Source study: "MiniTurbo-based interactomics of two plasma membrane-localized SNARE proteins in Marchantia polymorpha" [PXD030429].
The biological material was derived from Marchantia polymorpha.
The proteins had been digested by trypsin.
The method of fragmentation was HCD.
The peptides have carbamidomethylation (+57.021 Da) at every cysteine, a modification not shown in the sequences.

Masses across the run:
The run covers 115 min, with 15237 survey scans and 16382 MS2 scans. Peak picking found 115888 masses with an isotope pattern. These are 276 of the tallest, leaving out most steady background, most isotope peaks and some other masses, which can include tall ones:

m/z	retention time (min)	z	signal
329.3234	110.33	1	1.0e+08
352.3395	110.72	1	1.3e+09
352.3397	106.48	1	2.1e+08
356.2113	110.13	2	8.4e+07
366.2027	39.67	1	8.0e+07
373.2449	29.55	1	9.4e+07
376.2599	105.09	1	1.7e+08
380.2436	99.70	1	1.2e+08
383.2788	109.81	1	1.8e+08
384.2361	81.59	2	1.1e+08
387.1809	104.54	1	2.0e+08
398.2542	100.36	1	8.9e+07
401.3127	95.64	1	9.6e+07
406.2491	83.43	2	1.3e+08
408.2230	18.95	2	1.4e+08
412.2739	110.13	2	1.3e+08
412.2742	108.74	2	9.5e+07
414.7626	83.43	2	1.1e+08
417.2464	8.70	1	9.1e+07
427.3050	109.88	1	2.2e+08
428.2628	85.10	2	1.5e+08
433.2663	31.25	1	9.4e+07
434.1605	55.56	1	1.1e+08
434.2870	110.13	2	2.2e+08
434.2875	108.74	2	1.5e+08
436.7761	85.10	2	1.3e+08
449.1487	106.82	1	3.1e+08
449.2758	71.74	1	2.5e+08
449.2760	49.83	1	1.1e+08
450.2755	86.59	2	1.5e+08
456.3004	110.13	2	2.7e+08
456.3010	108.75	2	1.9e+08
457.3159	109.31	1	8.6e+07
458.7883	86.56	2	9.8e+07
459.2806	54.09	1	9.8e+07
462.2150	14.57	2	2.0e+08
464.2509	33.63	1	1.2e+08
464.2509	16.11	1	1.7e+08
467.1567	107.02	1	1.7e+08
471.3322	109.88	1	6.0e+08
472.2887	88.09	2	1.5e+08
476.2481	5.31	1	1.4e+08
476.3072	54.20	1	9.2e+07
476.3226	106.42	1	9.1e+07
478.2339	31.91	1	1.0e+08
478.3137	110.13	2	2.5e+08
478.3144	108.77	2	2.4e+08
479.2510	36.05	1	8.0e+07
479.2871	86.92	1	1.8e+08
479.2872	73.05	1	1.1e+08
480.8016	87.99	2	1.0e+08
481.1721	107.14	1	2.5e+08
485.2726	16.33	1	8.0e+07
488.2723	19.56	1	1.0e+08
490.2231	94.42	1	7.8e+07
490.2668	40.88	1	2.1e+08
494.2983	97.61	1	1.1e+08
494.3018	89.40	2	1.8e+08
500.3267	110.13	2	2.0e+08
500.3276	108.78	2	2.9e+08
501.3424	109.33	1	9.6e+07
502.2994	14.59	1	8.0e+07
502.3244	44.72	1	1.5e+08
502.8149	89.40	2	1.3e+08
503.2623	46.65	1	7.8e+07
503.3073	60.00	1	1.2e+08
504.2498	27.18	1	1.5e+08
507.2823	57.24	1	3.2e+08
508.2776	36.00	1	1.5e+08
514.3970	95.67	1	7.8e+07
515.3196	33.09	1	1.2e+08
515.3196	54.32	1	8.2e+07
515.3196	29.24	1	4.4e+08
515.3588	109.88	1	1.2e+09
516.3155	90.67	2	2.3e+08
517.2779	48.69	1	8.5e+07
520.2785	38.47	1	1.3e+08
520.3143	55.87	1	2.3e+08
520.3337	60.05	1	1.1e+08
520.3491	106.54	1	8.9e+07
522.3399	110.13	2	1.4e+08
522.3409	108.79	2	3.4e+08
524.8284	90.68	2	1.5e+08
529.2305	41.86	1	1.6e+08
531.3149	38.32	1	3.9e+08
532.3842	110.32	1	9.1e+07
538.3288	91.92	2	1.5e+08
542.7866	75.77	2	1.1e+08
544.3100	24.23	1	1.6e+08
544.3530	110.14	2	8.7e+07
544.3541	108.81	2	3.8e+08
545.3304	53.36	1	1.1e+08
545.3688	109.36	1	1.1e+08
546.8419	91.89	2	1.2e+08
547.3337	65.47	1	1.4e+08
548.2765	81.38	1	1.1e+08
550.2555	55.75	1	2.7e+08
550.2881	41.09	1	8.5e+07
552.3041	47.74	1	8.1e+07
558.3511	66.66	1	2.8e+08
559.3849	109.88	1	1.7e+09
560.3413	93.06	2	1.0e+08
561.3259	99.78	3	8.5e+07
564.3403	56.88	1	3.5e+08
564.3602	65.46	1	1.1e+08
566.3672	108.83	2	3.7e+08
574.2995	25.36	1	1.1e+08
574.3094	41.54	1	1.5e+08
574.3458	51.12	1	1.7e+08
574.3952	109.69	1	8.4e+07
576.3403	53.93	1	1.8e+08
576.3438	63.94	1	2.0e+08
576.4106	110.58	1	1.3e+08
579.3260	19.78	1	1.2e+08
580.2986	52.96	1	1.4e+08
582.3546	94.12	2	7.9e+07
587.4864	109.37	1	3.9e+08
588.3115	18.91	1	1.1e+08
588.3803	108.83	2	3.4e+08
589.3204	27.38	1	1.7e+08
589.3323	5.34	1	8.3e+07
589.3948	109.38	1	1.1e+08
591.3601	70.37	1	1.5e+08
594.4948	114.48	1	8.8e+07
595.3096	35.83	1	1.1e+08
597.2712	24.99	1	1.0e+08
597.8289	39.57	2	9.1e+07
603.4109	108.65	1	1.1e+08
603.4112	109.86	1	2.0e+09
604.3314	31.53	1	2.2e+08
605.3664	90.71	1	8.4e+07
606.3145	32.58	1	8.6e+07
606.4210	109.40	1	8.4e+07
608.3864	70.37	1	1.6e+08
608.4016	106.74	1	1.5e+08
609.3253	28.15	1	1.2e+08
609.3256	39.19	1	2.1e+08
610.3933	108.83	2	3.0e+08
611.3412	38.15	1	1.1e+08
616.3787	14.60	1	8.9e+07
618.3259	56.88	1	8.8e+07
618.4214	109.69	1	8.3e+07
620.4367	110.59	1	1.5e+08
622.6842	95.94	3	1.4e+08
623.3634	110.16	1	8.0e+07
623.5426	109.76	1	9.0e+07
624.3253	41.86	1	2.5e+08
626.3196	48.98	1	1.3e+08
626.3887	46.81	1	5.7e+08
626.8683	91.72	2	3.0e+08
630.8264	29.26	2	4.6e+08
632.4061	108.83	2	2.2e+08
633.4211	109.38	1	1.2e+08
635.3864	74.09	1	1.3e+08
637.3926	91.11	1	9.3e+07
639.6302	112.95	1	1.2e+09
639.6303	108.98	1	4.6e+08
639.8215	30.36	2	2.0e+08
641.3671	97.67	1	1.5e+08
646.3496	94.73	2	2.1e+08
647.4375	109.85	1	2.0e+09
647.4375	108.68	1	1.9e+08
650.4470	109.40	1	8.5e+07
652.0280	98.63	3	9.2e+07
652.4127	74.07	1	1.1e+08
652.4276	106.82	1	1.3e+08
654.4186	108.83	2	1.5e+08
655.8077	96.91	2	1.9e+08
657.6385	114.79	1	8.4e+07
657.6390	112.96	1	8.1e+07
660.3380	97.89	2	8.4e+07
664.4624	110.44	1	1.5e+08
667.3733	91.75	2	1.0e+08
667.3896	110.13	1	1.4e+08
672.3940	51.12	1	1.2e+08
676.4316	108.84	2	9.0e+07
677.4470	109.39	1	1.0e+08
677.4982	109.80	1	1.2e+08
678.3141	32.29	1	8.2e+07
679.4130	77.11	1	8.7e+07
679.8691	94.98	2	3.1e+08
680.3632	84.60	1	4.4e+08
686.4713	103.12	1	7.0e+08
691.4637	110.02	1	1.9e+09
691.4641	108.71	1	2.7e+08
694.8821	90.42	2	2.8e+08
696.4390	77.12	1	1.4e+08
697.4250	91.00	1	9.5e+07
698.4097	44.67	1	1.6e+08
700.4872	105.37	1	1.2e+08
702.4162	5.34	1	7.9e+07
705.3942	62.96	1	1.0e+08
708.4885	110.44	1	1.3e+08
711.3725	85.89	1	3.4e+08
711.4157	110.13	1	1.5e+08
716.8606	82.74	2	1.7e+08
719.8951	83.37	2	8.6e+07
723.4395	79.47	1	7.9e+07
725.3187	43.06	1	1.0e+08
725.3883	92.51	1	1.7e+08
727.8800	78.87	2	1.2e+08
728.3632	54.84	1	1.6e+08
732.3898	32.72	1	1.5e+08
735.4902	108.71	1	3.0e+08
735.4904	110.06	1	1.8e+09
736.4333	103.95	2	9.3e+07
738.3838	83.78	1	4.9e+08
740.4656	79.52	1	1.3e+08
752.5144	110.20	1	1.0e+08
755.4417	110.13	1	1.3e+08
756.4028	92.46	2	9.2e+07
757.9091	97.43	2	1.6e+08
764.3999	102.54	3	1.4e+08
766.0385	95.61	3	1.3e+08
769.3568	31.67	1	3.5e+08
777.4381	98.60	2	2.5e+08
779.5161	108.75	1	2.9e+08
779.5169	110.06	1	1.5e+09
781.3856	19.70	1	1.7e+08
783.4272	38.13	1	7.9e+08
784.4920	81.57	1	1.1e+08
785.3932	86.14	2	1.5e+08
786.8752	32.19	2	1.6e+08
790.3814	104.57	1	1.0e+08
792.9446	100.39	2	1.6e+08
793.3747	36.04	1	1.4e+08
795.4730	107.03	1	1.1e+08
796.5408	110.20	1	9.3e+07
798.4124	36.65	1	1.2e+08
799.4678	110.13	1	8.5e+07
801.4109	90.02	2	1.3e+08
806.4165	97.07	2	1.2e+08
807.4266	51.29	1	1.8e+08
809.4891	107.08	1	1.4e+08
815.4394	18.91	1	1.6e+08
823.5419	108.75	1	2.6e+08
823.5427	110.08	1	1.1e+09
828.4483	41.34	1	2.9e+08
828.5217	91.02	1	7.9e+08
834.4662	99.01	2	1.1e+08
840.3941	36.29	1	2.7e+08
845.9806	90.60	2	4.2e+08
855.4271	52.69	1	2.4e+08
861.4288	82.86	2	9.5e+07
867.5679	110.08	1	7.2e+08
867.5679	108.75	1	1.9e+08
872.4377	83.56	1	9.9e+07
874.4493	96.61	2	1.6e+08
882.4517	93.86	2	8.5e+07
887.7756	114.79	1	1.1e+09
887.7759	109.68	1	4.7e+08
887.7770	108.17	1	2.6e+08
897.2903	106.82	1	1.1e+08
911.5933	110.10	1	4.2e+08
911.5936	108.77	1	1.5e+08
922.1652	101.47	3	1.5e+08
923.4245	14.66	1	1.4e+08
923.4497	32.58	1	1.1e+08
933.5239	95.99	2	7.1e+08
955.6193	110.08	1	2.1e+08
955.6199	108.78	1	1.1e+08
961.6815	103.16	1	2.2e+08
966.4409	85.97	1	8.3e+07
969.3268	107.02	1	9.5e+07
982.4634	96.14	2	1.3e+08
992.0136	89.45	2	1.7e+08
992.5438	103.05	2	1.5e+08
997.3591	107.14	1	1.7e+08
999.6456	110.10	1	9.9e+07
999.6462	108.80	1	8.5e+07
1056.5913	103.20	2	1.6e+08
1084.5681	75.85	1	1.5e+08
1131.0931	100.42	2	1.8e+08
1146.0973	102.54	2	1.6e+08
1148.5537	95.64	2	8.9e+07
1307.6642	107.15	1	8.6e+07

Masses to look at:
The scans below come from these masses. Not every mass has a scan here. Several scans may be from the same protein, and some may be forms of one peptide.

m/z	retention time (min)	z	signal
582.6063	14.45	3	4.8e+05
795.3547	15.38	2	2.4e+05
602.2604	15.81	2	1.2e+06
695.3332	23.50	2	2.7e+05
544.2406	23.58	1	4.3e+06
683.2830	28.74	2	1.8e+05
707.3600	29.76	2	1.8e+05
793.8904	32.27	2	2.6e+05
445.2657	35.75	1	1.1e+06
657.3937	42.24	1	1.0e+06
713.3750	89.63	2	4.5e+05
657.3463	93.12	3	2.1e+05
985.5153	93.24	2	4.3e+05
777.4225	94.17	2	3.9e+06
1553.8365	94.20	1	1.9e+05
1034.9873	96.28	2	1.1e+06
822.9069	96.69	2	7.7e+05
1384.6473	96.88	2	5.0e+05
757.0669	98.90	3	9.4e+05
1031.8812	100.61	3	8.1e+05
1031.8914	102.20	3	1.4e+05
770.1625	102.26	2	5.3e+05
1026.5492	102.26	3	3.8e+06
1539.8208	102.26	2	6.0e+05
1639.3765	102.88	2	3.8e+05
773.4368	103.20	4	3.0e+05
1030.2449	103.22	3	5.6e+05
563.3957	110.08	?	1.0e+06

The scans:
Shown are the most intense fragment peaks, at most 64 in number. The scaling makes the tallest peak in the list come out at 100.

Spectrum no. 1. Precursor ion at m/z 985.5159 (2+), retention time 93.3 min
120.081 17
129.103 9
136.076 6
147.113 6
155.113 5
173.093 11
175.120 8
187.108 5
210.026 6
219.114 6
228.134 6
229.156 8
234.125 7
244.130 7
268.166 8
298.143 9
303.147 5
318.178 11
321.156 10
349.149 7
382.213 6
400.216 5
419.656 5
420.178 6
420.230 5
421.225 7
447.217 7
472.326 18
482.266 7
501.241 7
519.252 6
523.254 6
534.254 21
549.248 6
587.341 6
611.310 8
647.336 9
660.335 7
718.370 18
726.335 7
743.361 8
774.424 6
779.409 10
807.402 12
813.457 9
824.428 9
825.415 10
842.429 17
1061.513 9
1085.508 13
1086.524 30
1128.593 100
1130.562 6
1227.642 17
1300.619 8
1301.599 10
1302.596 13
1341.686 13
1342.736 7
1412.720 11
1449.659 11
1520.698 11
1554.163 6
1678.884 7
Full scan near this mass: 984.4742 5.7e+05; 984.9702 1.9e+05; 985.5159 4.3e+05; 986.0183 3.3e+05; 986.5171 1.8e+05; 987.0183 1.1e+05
Proposed peptide: ATLNGTANVPAELALSEGGGK (99%)
Source protein: C3H1-type domain-containing protein (Mp_5g00230, A0AAF6BDD2)
Peak annotations: [(129.103, "y1-H2O"), (147.113, "y1"), (173.093, "b2"), (187.108, "y2-NH3"), (228.134, "int(LN)"), (244.130, "y3-NH3"), (268.166, "b3-H2O"), (318.178, "y4"), (382.213, "b4-H2O"), (400.216, "b4"), (447.217, "y5"), (534.254, "y6"), (611.310, "b7-H2O"), (647.336, "y7"), (718.370, "y8"), (726.335, "b8-NH3"), (743.361, "b8"), (813.457, "y9-H2O"), (824.428, "b9-H2O"), (825.415, "b9-NH3"), (842.429, "b9"), (1128.593, "y12"), (1227.642, "y13"), (1341.686, "y14"), (1412.720, "y15")]

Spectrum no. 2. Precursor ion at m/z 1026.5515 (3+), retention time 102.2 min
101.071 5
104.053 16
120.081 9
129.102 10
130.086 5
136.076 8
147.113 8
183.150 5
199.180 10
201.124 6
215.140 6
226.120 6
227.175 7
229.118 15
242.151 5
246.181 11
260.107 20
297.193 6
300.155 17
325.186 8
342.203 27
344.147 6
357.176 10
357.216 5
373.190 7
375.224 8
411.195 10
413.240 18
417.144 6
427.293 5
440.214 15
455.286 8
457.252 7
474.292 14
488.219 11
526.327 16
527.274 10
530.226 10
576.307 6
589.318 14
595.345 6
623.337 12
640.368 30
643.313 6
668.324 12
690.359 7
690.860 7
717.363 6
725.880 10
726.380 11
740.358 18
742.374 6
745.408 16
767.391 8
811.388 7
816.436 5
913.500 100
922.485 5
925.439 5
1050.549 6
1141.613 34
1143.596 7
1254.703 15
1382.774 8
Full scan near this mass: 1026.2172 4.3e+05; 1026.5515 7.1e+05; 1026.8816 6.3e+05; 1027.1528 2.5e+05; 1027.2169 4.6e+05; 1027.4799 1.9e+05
Proposed peptide: LIDLANPNAQTIDALMQLDLPAGVDVEVK as its M+1 isotope (99%)
Source protein: Small ribosomal subunit protein uS10c (AXG93_2550s1090, A0A176VN72)
Peak annotations: [(101.071, "Imm-Q"), (104.053, "Imm-M"), (129.102, "y1-H2O"), (130.086, "y1-NH3"), (147.113, "y1"), (199.180, "a2"), (201.124, "int(ID-CO)"), (215.140, "int(TI)"), (226.120, "int(PAG)"), (227.175, "b2"), (229.118, "int(ID)"), (242.151, "int(QL)"), (246.181, "y2"), (260.107, "int(MQ)"), (300.155, "int(DLA)"), (325.186, "int(PAGV)"), (342.203, "b3"), (344.147, "int(DVE)"), (357.176, "int(QLD)"), (357.216, "y3-H2O"), (373.190, "int(LMQ)"), (375.224, "y3"), (411.195, "int(PNAQ)"), (413.240, "int(IDLA)"), (427.293, "a4"), (440.214, "int(PAGVD)"), (455.286, "b4"), (457.252, "y9 2+"), (474.292, "y4"), (488.219, "int(MQLD)"), (526.327, "b5"), (589.318, "y5"), (623.337, "b6-NH3"), (640.368, "b6"), (745.408, "y7"), (816.436, "y8"), (913.500, "y9"), (1050.549, "b10"), (1141.613, "y11"), (1254.703, "y12")]

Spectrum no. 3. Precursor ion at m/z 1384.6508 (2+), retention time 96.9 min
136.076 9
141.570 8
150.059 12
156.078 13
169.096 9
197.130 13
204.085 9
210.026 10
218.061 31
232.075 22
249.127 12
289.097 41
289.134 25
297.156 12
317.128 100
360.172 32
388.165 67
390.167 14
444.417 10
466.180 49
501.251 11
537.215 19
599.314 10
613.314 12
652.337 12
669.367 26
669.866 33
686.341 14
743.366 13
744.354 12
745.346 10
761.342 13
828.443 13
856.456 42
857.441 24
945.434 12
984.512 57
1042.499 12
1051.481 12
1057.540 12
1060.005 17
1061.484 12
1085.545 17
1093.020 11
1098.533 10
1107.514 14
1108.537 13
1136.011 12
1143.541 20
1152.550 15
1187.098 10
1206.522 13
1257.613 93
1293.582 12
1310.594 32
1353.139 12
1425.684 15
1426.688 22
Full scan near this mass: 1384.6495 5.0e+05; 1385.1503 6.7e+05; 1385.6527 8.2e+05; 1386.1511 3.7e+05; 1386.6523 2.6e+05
Proposed peptide: no peptide assigned

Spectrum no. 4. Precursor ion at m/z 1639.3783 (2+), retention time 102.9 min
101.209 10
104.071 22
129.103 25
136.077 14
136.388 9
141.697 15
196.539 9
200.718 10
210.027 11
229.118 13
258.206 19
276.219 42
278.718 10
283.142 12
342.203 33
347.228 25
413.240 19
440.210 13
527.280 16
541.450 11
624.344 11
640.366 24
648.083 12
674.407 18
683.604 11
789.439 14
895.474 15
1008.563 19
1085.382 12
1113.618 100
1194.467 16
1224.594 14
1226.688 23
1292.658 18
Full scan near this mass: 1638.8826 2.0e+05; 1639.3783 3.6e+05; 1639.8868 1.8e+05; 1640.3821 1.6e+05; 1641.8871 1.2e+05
Proposed peptide: LIDLANPNAQTIDALMQLDLPAGVDVEVKLS as its M+1 isotope (60%); else something else (40%)
Source protein: Small ribosomal subunit protein uS10c (AXG93_2550s1090, A0A176VN72), if the peptide is right
Peak annotations: [(283.142, "int(ANP)"), (342.203, "b3"), (347.228, "y3"), (413.240, "int(IDLA)"), (640.366, "b6"), (674.407, "y6"), (789.439, "y7"), (1113.618, "y11"), (1226.688, "y12")]

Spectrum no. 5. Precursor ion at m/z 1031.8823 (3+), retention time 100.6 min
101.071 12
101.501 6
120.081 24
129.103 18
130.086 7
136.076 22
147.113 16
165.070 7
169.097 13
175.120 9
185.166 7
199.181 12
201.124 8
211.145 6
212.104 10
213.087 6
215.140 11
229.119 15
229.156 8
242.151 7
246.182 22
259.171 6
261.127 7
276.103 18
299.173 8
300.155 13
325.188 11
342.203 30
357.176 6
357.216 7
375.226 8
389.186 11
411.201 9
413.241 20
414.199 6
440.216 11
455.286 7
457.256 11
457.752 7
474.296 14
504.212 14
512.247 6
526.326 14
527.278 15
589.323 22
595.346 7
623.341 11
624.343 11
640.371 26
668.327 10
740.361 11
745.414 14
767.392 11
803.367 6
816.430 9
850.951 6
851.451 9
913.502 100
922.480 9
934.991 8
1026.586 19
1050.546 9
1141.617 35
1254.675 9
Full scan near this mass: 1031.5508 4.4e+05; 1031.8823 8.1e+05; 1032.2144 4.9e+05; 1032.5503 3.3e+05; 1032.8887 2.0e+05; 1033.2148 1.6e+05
Proposed peptide: LIDLANPNAQTIDALM(+15.99)QLDLPAGVDVEVK as its M+1 isotope (98%)
Source protein: Small ribosomal subunit protein uS10c (AXG93_2550s1090, A0A176VN72)
Peak annotations: [(101.071, "Imm-Q"), (129.103, "y1-H2O"), (130.086, "y1-NH3"), (147.113, "y1"), (169.097, "int(PA)"), (199.181, "a2"), (201.124, "int(ID-CO)"), (211.145, "int(LP)"), (212.104, "int(NP)"), (215.140, "int(TI)"), (229.119, "int(ID)"), (229.156, "y2-NH3"), (242.151, "int(QL)"), (246.182, "y2"), (261.127, "int(LM(+15.99))"), (276.103, "int(M(+15.99)Q)"), (299.173, "int(LAN)"), (300.155, "int(DLA)"), (325.188, "int(PAGV)"), (342.203, "b3"), (357.176, "int(QLD)"), (357.216, "y3-H2O"), (375.226, "y3"), (389.186, "int(LM(+15.99)Q)"), (411.201, "int(PNAQ)"), (413.241, "int(IDLA)"), (414.199, "int(DLAN)"), (440.216, "int(PAGVD)"), (455.286, "b4"), (457.256, "y9 2+"), (474.296, "y4"), (504.212, "int(M(+15.99)QLD)"), (512.247, "int(PNAQT)"), (526.326, "b5"), (589.323, "y5"), (623.341, "b6-NH3"), (624.343, "b6-NH3 isotope"), (640.371, "b6"), (745.414, "y7"), (816.430, "y8"), (851.451, "b8"), (913.502, "y9"), (1026.586, "y10"), (1050.546, "b10"), (1141.617, "y11"), (1254.675, "y12")]

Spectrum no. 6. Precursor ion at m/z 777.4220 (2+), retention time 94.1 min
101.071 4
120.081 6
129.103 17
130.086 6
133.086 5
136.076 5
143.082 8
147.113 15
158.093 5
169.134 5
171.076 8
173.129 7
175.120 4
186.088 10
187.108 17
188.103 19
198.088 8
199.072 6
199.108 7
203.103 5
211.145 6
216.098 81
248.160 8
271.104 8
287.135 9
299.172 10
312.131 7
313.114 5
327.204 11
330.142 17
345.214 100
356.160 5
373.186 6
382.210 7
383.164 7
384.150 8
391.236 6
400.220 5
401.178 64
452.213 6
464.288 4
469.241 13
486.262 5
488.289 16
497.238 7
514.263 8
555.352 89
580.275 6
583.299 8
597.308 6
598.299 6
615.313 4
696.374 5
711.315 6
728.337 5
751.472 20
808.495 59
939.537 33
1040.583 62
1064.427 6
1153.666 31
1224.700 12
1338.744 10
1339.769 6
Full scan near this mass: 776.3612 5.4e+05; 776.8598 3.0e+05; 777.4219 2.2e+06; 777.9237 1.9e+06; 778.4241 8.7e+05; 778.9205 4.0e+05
Proposed peptide: NTNALTMGPVPLPTK (99%)
Source protein: Small ribosomal subunit protein uS10c (AXG93_2550s1090, A0A176VN72)
Peak annotations: [(129.103, "y1-H2O"), (130.086, "y1-NH3"), (147.113, "y1"), (158.093, "int(NA-CO)"), (186.088, "int(NA)"), (188.103, "a2"), (198.088, "b2-H2O"), (199.072, "b2-NH3"), (199.108, "int(PT)"), (211.145, "int(PL)"), (216.098, "b2"), (248.160, "y2"), (287.135, "int(TNA)"), (299.172, "int(NAL)"), (312.131, "b3-H2O"), (313.114, "b3-NH3"), (327.204, "y3-H2O"), (330.142, "b3"), (345.214, "y3"), (373.186, "a4"), (383.164, "b4-H2O"), (384.150, "b4-NH3"), (400.220, "int(TNAL)"), (401.178, "b4"), (497.238, "b5-NH3"), (514.263, "b5"), (555.352, "y5"), (615.313, "b6"), (728.337, "b7-H2O"), (751.472, "y7"), (808.495, "y8"), (939.537, "y9"), (1040.583, "y10"), (1153.666, "y11"), (1224.700, "y12"), (1338.744, "y13")]

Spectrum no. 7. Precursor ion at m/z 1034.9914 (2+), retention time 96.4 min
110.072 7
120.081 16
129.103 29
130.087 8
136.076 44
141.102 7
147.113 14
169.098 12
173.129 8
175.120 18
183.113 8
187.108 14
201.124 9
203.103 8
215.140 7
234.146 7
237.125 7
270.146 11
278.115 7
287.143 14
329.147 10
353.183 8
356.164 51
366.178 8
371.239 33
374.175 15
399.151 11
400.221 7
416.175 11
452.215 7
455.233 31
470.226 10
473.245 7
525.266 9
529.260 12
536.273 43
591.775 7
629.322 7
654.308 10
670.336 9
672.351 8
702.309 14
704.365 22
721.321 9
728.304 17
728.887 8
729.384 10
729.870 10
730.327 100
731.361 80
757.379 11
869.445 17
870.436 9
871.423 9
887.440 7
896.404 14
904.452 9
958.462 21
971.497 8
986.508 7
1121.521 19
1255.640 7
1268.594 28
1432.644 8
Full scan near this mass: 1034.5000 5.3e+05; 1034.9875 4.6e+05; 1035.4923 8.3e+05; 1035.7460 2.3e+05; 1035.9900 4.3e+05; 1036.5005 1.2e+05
Proposed peptide: (+42.01)-MLSVNDVFYSNQEEPVR (99%)
Source protein: HMA domain-containing protein (AXG93_3960s1490, A0A176VH26)
Peak annotations: [(120.081, "Imm-F"), (136.076, "Imm-Y"), (175.120, "y1"), (287.143, "b2"), (329.147, "int(VND)"), (356.164, "b3-H2O"), (371.239, "y3"), (374.175, "b3"), (416.175, "int(SVND)"), (455.233, "b4-H2O"), (473.245, "b4"), (629.322, "y5"), (702.309, "b6"), (757.379, "y6"), (871.423, "y7"), (958.462, "y8"), (1121.521, "y9"), (1268.594, "y10")]

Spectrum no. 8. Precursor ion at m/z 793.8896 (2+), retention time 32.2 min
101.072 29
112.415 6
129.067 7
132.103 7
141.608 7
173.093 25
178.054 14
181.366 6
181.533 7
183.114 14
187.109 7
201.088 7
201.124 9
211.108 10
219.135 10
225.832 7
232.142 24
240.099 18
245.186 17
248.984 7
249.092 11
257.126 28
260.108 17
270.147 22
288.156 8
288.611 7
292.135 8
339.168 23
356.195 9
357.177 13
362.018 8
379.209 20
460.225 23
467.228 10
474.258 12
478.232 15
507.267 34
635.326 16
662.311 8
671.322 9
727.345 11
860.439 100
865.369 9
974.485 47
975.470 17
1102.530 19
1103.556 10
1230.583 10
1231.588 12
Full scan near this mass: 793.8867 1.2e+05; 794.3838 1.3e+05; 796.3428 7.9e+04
Proposed peptide: EVQQQNPQQGAFGR (99%)
Source protein: Auxin-responsive protein (AXG93_3340s1110, A0A176VSG9)
Peak annotations: [(101.072, "Imm-Q"), (129.067, "int(GA)"), (201.124, "a2"), (211.108, "b2-H2O"), (232.142, "y2"), (257.126, "int(QQ)"), (339.168, "b3-H2O"), (356.195, "int(VQQ)"), (357.177, "b3"), (379.209, "y3"), (467.228, "b4-H2O"), (507.267, "y5"), (635.326, "y6"), (671.322, "y12-NH3 2+"), (727.345, "b6"), (860.439, "y8"), (974.485, "y9"), (1102.530, "y10"), (1230.583, "y11"), (1231.588, "y11 isotope")]

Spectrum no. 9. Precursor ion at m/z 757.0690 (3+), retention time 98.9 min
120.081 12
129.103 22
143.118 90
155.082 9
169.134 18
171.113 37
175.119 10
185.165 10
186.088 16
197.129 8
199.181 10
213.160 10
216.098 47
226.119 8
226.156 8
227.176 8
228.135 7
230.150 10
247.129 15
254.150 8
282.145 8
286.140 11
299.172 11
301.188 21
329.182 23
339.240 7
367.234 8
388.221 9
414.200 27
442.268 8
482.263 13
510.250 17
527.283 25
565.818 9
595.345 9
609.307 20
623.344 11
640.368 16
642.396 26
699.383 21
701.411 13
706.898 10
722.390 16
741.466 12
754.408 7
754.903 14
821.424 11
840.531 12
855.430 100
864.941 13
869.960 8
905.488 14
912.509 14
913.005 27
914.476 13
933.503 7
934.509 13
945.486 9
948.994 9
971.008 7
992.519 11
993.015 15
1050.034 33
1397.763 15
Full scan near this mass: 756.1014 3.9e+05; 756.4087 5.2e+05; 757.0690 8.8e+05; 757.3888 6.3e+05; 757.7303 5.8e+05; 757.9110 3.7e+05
Proposed peptide: TNILVSEEDEDAIVVPEKLR (90%)
Source protein: Fructose-1,6-bisphosphatase, cytosolic (AXG93_4491s1030, A0A176WS00)
Peak annotations: [(175.119, "y1"), (216.098, "b2"), (301.188, "a3"), (329.182, "b3"), (442.268, "b4"), (642.396, "y5"), (741.466, "y6"), (821.424, "y14 2+"), (840.531, "y7"), (864.941, "y15 2+"), (914.476, "y16 2+"), (971.008, "y17 2+")]

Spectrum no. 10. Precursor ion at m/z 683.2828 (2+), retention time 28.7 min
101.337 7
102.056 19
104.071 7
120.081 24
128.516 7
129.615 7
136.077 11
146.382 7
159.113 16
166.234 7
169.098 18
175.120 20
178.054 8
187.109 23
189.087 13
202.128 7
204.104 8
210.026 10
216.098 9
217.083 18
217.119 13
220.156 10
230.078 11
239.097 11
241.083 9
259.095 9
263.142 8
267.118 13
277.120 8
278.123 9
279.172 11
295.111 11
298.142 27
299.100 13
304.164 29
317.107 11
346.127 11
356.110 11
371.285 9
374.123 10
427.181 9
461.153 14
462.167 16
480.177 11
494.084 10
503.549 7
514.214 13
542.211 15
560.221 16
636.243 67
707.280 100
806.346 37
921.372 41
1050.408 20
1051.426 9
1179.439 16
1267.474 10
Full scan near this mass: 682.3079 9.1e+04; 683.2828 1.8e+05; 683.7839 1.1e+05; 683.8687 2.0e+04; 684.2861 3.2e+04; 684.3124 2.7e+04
Proposed peptide: VSEEDVAGCDER (99%)
Source protein: S1 motif domain-containing protein (AXG93_3384s1210, A0A176WEU9)
Peak annotations: [(102.056, "Imm-E"), (159.113, "a2"), (169.098, "b2-H2O"), (175.120, "y1"), (187.109, "b2"), (189.087, "int(SE-CO)"), (217.083, "int(SE)"), (241.083, "int(EE-H2O)"), (259.095, "int(EE)"), (298.142, "b3-H2O"), (304.164, "y2"), (346.127, "int(SEE)"), (356.110, "int(EED-H2O)"), (374.123, "int(EED)"), (427.181, "b4-H2O"), (461.153, "int(SEED)"), (542.211, "b5-H2O"), (560.221, "b5"), (636.243, "y5"), (707.280, "y6"), (806.346, "y7"), (921.372, "y8"), (1050.408, "y9"), (1179.439, "y10")]

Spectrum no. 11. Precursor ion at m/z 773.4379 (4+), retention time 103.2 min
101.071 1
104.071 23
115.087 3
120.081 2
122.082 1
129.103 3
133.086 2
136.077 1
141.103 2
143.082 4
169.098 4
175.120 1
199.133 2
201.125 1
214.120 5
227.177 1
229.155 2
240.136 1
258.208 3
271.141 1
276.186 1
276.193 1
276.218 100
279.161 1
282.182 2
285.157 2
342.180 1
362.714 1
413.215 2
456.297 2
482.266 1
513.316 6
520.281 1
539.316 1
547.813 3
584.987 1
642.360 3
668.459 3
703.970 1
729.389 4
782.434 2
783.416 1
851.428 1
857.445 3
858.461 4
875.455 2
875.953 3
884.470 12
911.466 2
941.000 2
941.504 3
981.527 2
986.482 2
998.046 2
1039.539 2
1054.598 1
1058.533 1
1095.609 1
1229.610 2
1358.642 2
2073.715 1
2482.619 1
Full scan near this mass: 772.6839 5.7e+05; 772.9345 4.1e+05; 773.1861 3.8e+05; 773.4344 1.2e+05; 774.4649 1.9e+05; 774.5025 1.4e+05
Proposed peptide: AAAAGASPALSLLLIPALKETAAEQSEGPALR as its M+3 isotope (99%)
Source protein: non-specific serine/threonine protein kinase (AXG93_2587s1440, A0A176WQP5)
Peak annotations: [(101.071, "Imm-Q"), (115.087, "a2"), (143.082, "b2"), (175.120, "y1"), (214.120, "b3"), (271.141, "int(AAAG)"), (282.182, "int(PAL)"), (285.157, "b4"), (342.180, "b5"), (413.215, "b6"), (456.297, "y4"), (513.316, "y5"), (642.360, "y6"), (729.389, "y7"), (857.445, "y8"), (875.455, "y17-H2O 2+"), (875.953, "y17-NH3 2+"), (884.470, "y17 2+"), (941.000, "y18 2+"), (941.504, "y18 2+ isotope"), (981.527, "b12"), (986.482, "y9"), (1229.610, "y12"), (1358.642, "y13")]

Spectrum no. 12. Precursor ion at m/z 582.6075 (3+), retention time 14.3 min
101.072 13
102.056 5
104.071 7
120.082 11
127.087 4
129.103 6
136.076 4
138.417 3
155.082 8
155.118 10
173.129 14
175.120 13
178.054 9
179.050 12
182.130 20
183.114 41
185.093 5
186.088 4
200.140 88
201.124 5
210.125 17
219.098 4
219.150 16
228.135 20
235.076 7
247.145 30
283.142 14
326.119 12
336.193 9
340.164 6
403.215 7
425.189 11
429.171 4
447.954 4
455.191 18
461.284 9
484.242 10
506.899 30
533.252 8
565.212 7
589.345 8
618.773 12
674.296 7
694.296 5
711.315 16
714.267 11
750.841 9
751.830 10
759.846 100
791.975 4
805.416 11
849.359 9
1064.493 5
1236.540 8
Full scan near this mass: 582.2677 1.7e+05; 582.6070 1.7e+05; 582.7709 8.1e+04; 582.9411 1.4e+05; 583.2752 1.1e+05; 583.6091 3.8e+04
Proposed peptide: QVPGQGDGSDSEQSAKR (99%)
Source protein: C3H1-type domain-containing protein (Mp_5g00230, A0AAF6BDD2)
Peak annotations: [(101.072, "a1"), (102.056, "Imm-E"), (127.087, "int(PG-CO)"), (155.082, "int(PG)"), (175.120, "y1"), (186.088, "int(GQ)"), (200.140, "a2"), (210.125, "b2-H2O"), (228.135, "b2"), (283.142, "int(PGQ)"), (340.164, "int(PGQG)"), (403.215, "y7 2+"), (455.191, "int(PGQGD)"), (461.284, "y4"), (506.899, "y15 3+"), (589.345, "y5"), (618.773, "y12 2+"), (674.296, "y13-NH3 2+"), (711.315, "y14 2+"), (750.841, "y15-H2O 2+"), (759.846, "y15 2+"), (805.416, "y7"), (1064.493, "y10"), (1236.540, "y12")]

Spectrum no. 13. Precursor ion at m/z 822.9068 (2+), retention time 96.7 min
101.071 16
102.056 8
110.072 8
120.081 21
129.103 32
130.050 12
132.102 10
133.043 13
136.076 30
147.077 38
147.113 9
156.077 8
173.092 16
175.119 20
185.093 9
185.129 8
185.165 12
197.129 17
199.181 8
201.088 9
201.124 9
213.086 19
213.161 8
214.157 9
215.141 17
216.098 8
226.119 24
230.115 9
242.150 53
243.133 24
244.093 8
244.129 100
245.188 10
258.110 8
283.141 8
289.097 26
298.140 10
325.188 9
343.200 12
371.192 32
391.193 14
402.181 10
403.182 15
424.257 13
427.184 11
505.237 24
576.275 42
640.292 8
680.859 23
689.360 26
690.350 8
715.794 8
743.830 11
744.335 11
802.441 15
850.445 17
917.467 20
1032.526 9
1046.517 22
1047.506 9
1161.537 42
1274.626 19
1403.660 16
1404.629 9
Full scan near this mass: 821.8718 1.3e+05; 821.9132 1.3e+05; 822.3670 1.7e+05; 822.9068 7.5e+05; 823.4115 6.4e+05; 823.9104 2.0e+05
Proposed peptide: GAIELDEDLLANSER (99%)
Source protein: EF-hand domain-containing protein (AXG93_1847s1380, A0A176VIC0)
Peak annotations: [(101.071, "a2"), (102.056, "Imm-E"), (175.119, "y1"), (214.157, "a3"), (242.150, "b3"), (343.200, "a4"), (371.192, "b4"), (391.193, "y3"), (505.237, "y4"), (576.275, "y5"), (689.360, "y6"), (802.441, "y7"), (917.467, "y8"), (1046.517, "y9"), (1161.537, "y10"), (1274.626, "y11"), (1403.660, "y12")]

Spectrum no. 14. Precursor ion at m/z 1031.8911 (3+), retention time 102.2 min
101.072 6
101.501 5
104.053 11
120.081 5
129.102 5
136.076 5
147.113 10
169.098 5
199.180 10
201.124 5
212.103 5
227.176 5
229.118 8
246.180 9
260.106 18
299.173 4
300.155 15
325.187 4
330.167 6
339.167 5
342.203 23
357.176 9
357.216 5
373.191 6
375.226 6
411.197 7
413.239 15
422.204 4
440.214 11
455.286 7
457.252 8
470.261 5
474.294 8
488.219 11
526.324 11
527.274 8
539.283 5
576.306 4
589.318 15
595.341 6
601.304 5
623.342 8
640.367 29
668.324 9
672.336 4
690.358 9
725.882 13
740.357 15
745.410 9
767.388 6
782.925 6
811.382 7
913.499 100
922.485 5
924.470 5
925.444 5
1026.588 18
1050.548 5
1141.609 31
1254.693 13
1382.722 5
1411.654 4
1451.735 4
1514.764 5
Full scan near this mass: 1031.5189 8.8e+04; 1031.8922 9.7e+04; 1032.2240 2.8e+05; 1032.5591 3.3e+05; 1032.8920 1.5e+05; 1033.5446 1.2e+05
Proposed peptide: LIDLANPNAQTIDALM(+15.99)QLDLPAGVDVEVK as its M+1 isotope (90%)
Source protein: Small ribosomal subunit protein uS10c (AXG93_2550s1090, A0A176VN72)
Peak annotations: [(101.072, "Imm-Q"), (104.053, "Imm-M"), (129.102, "y1-H2O"), (147.113, "y1"), (169.098, "int(PA)"), (199.180, "a2"), (201.124, "int(ID-CO)"), (212.103, "int(NP)"), (227.176, "b2"), (229.118, "int(ID)"), (246.180, "y2"), (299.173, "int(LAN)"), (300.155, "int(DLA)"), (325.187, "int(PAGV)"), (330.167, "int(TID)"), (342.203, "b3"), (357.176, "int(QLD)"), (357.216, "y3-H2O"), (375.226, "y3"), (411.197, "int(PNAQ)"), (413.239, "int(IDLA)"), (440.214, "int(PAGVD)"), (455.286, "b4"), (457.252, "y9 2+"), (470.261, "int(QLDL)"), (474.294, "y4"), (526.324, "b5"), (539.283, "int(PAGVDV)"), (589.318, "y5"), (623.342, "b6-NH3"), (640.367, "b6"), (745.410, "y7"), (913.499, "y9"), (1026.588, "y10"), (1050.548, "b10"), (1141.609, "y11"), (1254.693, "y12")]

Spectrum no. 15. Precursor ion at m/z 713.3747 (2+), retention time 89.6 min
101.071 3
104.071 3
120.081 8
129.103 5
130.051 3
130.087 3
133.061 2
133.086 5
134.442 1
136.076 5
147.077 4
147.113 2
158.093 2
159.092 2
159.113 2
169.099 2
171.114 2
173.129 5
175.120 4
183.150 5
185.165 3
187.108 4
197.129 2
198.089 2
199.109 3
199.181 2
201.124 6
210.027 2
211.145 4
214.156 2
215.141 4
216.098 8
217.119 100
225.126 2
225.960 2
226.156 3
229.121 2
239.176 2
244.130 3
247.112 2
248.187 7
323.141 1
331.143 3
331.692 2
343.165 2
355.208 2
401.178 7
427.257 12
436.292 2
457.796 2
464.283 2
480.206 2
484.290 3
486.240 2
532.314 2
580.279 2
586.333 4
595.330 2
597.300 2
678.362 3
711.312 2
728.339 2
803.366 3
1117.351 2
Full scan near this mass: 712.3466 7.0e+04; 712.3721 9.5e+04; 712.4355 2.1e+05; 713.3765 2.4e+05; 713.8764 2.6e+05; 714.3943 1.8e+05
Against scan 6, this peptide measures about 128.09 Da lighter. Shared peaks include that scan's b2 and b4. Moved by the same mass: scan 6's y3 to 217.119 (y2 here), y5 to 427.257 (y4 here).
Proposed peptide: NTNALTMGPVPLPT (75%); else something else (25%)
Source protein: Small ribosomal subunit protein uS10c (AXG93_2550s1090, A0A176VN72), if the peptide is right
Peak annotations: [(183.150, "int(PL-CO)"), (197.129, "int(PV)"), (198.089, "b2-H2O"), (199.109, "y2-H2O"), (211.145, "int(PL)"), (215.141, "int(LT)"), (216.098, "b2"), (217.119, "y2"), (401.178, "b4"), (427.257, "y4"), (597.300, "b6-H2O"), (728.339, "b7-H2O"), (803.366, "b8")]

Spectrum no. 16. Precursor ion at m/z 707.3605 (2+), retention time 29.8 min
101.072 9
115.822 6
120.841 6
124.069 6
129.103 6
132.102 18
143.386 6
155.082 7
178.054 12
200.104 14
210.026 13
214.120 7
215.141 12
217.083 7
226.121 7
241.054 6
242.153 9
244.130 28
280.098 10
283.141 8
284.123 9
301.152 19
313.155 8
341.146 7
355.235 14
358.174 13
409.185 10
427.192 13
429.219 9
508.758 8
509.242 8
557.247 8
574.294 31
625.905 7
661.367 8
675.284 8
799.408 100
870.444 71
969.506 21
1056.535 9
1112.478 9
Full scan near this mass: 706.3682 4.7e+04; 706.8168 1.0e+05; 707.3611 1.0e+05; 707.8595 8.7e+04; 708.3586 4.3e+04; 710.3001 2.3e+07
Proposed peptide: SGVNSVAPQPGTGSR (90%)
Source protein: SP-RING-type domain-containing protein (Mp_1g26420, A0AAF6AUI0)
Peak annotations: [(101.072, "Imm-Q"), (155.082, "int(PG)"), (214.120, "int(VN)"), (226.121, "b3-H2O"), (244.130, "b3"), (283.141, "int(QPG)"), (301.152, "int(VNS)"), (341.146, "b4-NH3"), (358.174, "b4"), (427.192, "b5-H2O"), (574.294, "y6"), (799.408, "y8"), (870.444, "y9"), (969.506, "y10"), (1056.535, "y11")]

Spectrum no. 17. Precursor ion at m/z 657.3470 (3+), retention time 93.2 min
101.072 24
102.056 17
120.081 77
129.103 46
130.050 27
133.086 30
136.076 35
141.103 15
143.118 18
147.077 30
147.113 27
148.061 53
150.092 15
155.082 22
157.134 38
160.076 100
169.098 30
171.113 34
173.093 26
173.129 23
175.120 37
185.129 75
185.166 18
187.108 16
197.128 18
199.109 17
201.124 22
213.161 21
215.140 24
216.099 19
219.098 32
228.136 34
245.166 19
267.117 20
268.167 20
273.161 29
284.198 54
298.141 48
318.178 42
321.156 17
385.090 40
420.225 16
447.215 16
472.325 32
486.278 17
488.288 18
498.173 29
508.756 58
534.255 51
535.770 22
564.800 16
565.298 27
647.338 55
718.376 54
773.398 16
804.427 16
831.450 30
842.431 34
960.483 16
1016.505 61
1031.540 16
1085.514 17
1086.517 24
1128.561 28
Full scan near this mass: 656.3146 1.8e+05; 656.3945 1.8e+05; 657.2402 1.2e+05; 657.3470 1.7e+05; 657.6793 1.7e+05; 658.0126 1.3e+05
Same neutral mass as scan 1, in a different charge state and at about the same time. The peaks in common include scan 1's b2, b9, y1, y4, y6, y7 and y8.
Proposed peptide: ATLNGTANVPAELALSEGGGK (99%)
Source protein: C3H1-type domain-containing protein (Mp_5g00230, A0AAF6BDD2)
Peak annotations: [(102.056, "Imm-E"), (129.103, "y1-H2O"), (147.113, "y1"), (155.082, "b2-H2O"), (173.093, "b2"), (187.108, "y2-NH3"), (268.167, "b3-H2O"), (298.141, "int(PAE)"), (318.178, "y4"), (534.255, "y6"), (564.800, "y12 2+"), (647.338, "y7"), (718.376, "y8"), (842.431, "b9"), (1031.540, "y11")]

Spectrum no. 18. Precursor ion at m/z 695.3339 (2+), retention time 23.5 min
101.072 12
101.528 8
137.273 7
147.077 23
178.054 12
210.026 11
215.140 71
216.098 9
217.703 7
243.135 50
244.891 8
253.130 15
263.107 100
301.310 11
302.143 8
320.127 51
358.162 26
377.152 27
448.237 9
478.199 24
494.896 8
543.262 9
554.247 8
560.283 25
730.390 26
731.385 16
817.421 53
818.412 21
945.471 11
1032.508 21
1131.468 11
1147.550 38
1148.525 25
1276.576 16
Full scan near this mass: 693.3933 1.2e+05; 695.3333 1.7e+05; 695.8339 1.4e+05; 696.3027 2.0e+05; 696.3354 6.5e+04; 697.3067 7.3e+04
Proposed peptide: IEDSQSGIREQQ (99%)
Source protein: Auxin-responsive protein (AXG93_3340s1110, A0A176VSG9)
Peak annotations: [(101.072, "Imm-Q"), (147.077, "y1"), (215.140, "a2"), (216.098, "int(SQ)"), (243.135, "b2"), (358.162, "b3"), (543.262, "y4-NH3"), (560.283, "y4"), (730.390, "y6"), (817.421, "y7"), (945.471, "y8"), (1032.508, "y9"), (1147.550, "y10"), (1276.576, "y11")]

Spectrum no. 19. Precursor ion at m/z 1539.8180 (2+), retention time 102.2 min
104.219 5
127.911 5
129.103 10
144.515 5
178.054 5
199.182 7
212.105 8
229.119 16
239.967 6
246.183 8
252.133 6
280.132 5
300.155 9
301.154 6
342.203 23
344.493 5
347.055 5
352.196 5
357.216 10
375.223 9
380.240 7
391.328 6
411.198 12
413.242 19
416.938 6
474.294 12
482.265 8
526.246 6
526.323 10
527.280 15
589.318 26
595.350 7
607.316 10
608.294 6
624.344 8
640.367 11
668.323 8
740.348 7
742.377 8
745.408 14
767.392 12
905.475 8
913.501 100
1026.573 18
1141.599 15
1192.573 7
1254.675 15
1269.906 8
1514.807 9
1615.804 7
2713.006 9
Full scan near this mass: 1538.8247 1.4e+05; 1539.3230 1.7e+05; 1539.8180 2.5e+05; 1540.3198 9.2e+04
Proposed peptide: LIDLANPNAQTIDALMQLDLPAGVDVEVK as its M+2 isotope (85%); else something else (15%)
Source protein: Small ribosomal subunit protein uS10c (AXG93_2550s1090, A0A176VN72)
Peak annotations: [(129.103, "y1-H2O"), (199.182, "a2"), (212.105, "int(NP)"), (229.119, "int(ID)"), (246.183, "y2"), (300.155, "int(DLA)"), (342.203, "b3"), (357.216, "y3-H2O"), (375.223, "y3"), (411.198, "int(PNAQ)"), (413.242, "int(IDLA)"), (474.294, "y4"), (526.323, "b5"), (589.318, "y5"), (640.367, "b6"), (745.408, "y7"), (905.475, "b9-NH3"), (913.501, "y9"), (1026.573, "y10"), (1141.599, "y11"), (1254.675, "y12")]

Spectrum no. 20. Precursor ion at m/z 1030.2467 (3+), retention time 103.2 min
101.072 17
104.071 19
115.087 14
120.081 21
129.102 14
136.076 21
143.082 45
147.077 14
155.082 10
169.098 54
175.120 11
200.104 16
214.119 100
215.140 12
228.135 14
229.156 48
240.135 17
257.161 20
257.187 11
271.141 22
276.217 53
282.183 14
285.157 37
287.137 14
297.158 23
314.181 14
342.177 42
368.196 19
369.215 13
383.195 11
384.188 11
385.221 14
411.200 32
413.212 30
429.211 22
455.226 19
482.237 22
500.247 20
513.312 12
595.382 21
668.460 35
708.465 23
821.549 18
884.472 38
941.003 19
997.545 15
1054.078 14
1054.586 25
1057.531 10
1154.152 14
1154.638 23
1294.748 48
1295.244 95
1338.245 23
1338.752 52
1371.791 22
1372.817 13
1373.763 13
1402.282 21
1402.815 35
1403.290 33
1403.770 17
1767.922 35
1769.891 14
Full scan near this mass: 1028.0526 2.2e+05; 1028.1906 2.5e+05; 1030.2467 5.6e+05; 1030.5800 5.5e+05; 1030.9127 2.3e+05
Proposed peptide: AAAAGASPALSLLLIPALKETAAEQSEGPALR as its M+1 isotope (90%)
Source protein: non-specific serine/threonine protein kinase (AXG93_2587s1440, A0A176WQP5)
Peak annotations: [(101.072, "Imm-Q"), (115.087, "a2"), (143.082, "b2"), (175.120, "y1"), (200.104, "int(AAG)"), (214.119, "b3"), (257.161, "y5 2+"), (271.141, "int(AAAG)"), (282.183, "int(PAL)"), (285.157, "b4"), (287.137, "int(AGAS)"), (314.181, "a5"), (342.177, "b5"), (369.215, "int(SPAL)"), (385.221, "a6"), (413.212, "b6"), (482.237, "b7-H2O"), (500.247, "b7"), (513.312, "y5"), (595.382, "int(PALSLL)"), (884.472, "y17 2+"), (941.003, "y18 2+"), (997.545, "y19 2+"), (1054.078, "y20 2+"), (1054.586, "y20 2+ isotope"), (1057.531, "y10"), (1154.152, "y22 2+"), (1294.748, "y25 2+"), (1295.244, "y25 2+ isotope"), (1338.245, "y26 2+"), (1338.752, "y26 2+ isotope"), (1373.763, "y27 2+"), (1402.282, "y28 2+"), (1767.922, "y17")]

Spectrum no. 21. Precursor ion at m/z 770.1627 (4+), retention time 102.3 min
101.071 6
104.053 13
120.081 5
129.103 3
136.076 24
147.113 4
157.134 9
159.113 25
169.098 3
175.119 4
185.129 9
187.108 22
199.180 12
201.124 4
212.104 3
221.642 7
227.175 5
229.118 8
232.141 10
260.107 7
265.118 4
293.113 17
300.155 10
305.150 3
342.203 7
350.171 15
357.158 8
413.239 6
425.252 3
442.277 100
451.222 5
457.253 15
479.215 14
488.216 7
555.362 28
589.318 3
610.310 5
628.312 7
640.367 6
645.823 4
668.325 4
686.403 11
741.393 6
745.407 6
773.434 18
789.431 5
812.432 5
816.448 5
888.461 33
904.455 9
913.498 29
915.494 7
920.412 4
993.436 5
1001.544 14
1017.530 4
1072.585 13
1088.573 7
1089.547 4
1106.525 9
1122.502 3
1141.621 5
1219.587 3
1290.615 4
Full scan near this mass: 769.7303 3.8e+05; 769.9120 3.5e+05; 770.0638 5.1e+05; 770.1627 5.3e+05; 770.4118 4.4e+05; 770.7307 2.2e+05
Proposed peptide: LIDLANPNAQTIDALMQLDLPAGVDVEVK as its M+1 isotope (90%)
Source protein: Small ribosomal subunit protein uS10c (AXG93_2550s1090, A0A176VN72)
Peak annotations: [(101.071, "Imm-Q"), (104.053, "Imm-M"), (129.103, "y1-H2O"), (147.113, "y1"), (199.180, "a2"), (227.175, "b2"), (342.203, "b3"), (457.253, "y9 2+"), (589.318, "y5"), (640.367, "b6"), (745.407, "y7"), (816.448, "y8"), (913.498, "y9"), (1141.621, "y11")]

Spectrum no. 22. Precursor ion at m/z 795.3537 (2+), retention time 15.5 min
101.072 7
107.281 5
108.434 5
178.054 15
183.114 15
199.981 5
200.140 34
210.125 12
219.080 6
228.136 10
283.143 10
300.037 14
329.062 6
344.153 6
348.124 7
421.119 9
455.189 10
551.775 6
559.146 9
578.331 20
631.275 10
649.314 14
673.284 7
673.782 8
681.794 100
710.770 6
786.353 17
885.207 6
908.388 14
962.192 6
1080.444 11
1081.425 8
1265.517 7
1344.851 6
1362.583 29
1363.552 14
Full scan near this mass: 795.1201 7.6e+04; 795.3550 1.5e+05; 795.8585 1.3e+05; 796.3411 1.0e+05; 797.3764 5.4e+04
Compared with scan 12, this peptide measures about 156.11 Da lighter. Recurring here: that scan's b2. Moved by the same mass, divided by the ion's charge: scan 12's y7 to 649.314 (y6 here), y10 to 908.388 (y9 here), y12 to 1080.444 (y11 here), y15 2+ to 681.794 (y14 2+ here).
Proposed peptide: QVPGQGDGSDSEQSAK (90%)
Source protein: C3H1-type domain-containing protein (Mp_5g00230, A0AAF6BDD2)
Peak annotations: [(101.072, "a1"), (200.140, "a2"), (210.125, "b2-H2O"), (228.136, "b2"), (283.143, "int(PGQ)"), (455.189, "int(PGQGD)"), (649.314, "y6"), (673.284, "y14-NH3 2+"), (673.782, "y14-NH3 2+ isotope"), (681.794, "y14 2+"), (786.353, "precursor-H2O 2+"), (908.388, "y9"), (1080.444, "y11"), (1265.517, "y13"), (1362.583, "y14")]

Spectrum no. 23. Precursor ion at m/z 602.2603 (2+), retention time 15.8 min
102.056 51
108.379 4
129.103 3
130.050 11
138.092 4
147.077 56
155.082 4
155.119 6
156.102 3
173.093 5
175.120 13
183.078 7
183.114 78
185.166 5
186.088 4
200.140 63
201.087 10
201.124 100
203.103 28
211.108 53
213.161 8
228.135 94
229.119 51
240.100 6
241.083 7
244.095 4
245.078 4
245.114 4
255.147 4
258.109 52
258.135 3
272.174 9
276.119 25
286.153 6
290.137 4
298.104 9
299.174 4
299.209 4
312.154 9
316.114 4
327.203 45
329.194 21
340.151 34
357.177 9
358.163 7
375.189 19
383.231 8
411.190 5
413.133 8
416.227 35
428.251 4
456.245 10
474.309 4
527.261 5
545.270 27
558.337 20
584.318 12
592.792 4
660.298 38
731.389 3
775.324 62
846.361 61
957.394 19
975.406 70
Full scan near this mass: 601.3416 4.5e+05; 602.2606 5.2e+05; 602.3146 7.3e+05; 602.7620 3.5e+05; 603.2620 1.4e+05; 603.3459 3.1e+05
Proposed peptide: EVEADDESGPR (99%)
Source protein: C3H1-type domain-containing protein (Mp_5g00230, A0AAF6BDD2)
Peak annotations: [(102.056, "a1"), (155.082, "int(GP)"), (173.093, "int(EA-CO)"), (175.120, "y1"), (183.078, "int(EA-H2O)"), (201.087, "int(EA)"), (201.124, "a2"), (211.108, "b2-H2O"), (229.119, "b2"), (245.078, "int(DE)"), (255.147, "y2-NH3"), (272.174, "y2"), (298.104, "int(EAD-H2O)"), (316.114, "int(EAD)"), (329.194, "y3"), (340.151, "b3-H2O"), (358.163, "b3"), (411.190, "b4-H2O"), (416.227, "y4"), (527.261, "y5-H2O"), (545.270, "y5"), (660.298, "y6"), (775.324, "y7"), (846.361, "y8"), (957.394, "y9-H2O"), (975.406, "y9")]

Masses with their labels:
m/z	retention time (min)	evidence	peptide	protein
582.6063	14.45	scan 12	QVPGQGDGSDSEQSAKR	C3H1-type domain-containing protein (A0AAF6BDD2)
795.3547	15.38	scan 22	QVPGQGDGSDSEQSAK	C3H1-type domain-containing protein (A0AAF6BDD2)
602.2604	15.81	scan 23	EVEADDESGPR	C3H1-type domain-containing protein (A0AAF6BDD2)
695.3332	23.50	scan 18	IEDSQSGIREQQ	Auxin-responsive protein (A0A176VSG9)
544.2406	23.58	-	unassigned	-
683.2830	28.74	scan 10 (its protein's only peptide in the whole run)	VSEEDVAGCDER	S1 motif domain-containing protein (A0A176WEU9) (rests on one peptide)
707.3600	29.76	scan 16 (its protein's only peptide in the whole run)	SGVNSVAPQPGTGSR	SP-RING-type domain-containing protein (A0AAF6AUI0) (rests on one peptide)
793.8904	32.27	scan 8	EVQQQNPQQGAFGR	Auxin-responsive protein (A0A176VSG9)
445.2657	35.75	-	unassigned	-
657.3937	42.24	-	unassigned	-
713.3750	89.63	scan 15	NTNALTMGPVPLPT (uncertain)	Small ribosomal subunit protein uS10c (A0A176VN72), if the peptide is right
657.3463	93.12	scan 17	ATLNGTANVPAELALSEGGGK	C3H1-type domain-containing protein (A0AAF6BDD2)
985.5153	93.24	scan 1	ATLNGTANVPAELALSEGGGK	C3H1-type domain-containing protein (A0AAF6BDD2)
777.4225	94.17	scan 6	NTNALTMGPVPLPTK	Small ribosomal subunit protein uS10c (A0A176VN72)
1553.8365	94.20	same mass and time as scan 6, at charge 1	NTNALTMGPVPLPTK	Small ribosomal subunit protein uS10c (A0A176VN72)
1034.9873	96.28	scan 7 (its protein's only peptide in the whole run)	(+42.01)-MLSVNDVFYSNQEEPVR	HMA domain-containing protein (A0A176VH26) (rests on one peptide)
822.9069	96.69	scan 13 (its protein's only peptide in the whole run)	GAIELDEDLLANSER	EF-hand domain-containing protein (A0A176VIC0) (rests on one peptide)
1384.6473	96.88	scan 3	unassigned	-
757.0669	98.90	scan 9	TNILVSEEDEDAIVVPEKLR	Fructose-1,6-bisphosphatase, cytosolic (A0A176WS00)
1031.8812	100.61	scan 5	LIDLANPNAQTIDALM(+15.99)QLDLPAGVDVEVK as its M+1 isotope	Small ribosomal subunit protein uS10c (A0A176VN72)
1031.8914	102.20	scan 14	LIDLANPNAQTIDALM(+15.99)QLDLPAGVDVEVK as its M+1 isotope	Small ribosomal subunit protein uS10c (A0A176VN72)
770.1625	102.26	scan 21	LIDLANPNAQTIDALMQLDLPAGVDVEVK as its M+1 isotope	Small ribosomal subunit protein uS10c (A0A176VN72)
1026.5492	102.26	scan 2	LIDLANPNAQTIDALMQLDLPAGVDVEVK as its M+1 isotope	Small ribosomal subunit protein uS10c (A0A176VN72)
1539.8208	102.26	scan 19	LIDLANPNAQTIDALMQLDLPAGVDVEVK as its M+2 isotope	Small ribosomal subunit protein uS10c (A0A176VN72)
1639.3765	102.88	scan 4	LIDLANPNAQTIDALMQLDLPAGVDVEVKLS as its M+1 isotope (uncertain)	Small ribosomal subunit protein uS10c (A0A176VN72), if the peptide is right
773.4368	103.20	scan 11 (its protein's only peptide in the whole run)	AAAAGASPALSLLLIPALKETAAEQSEGPALR as its M+3 isotope	non-specific serine/threonine protein kinase (A0A176WQP5) (rests on one peptide)
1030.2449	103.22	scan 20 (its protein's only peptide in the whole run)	AAAAGASPALSLLLIPALKETAAEQSEGPALR as its M+1 isotope	non-specific serine/threonine protein kinase (A0A176WQP5) (rests on one peptide)
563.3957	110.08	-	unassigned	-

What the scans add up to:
- Scans 1, 12, 17, 22 and 23: 4 peptides of C3H1-type domain-containing protein (Mp_5g00230, A0AAF6BDD2). These scans cover residues 592-602, 761-781 and 837-853 of its 1162 residues.
- Scans 2, 5, 6, 14, 19 and 21: 2 peptides of Small ribosomal subunit protein uS10c (AXG93_2550s1090, A0A176VN72). These scans cover residues 114-128 and 156-184 of its 186 residues. Scans 4 and 15 may belong here too.
- Scans 8 and 18: 2 peptides of Auxin-responsive protein (AXG93_3340s1110, A0A176VSG9). These scans cover residues 159-170 and 399-412 of its 783 residues.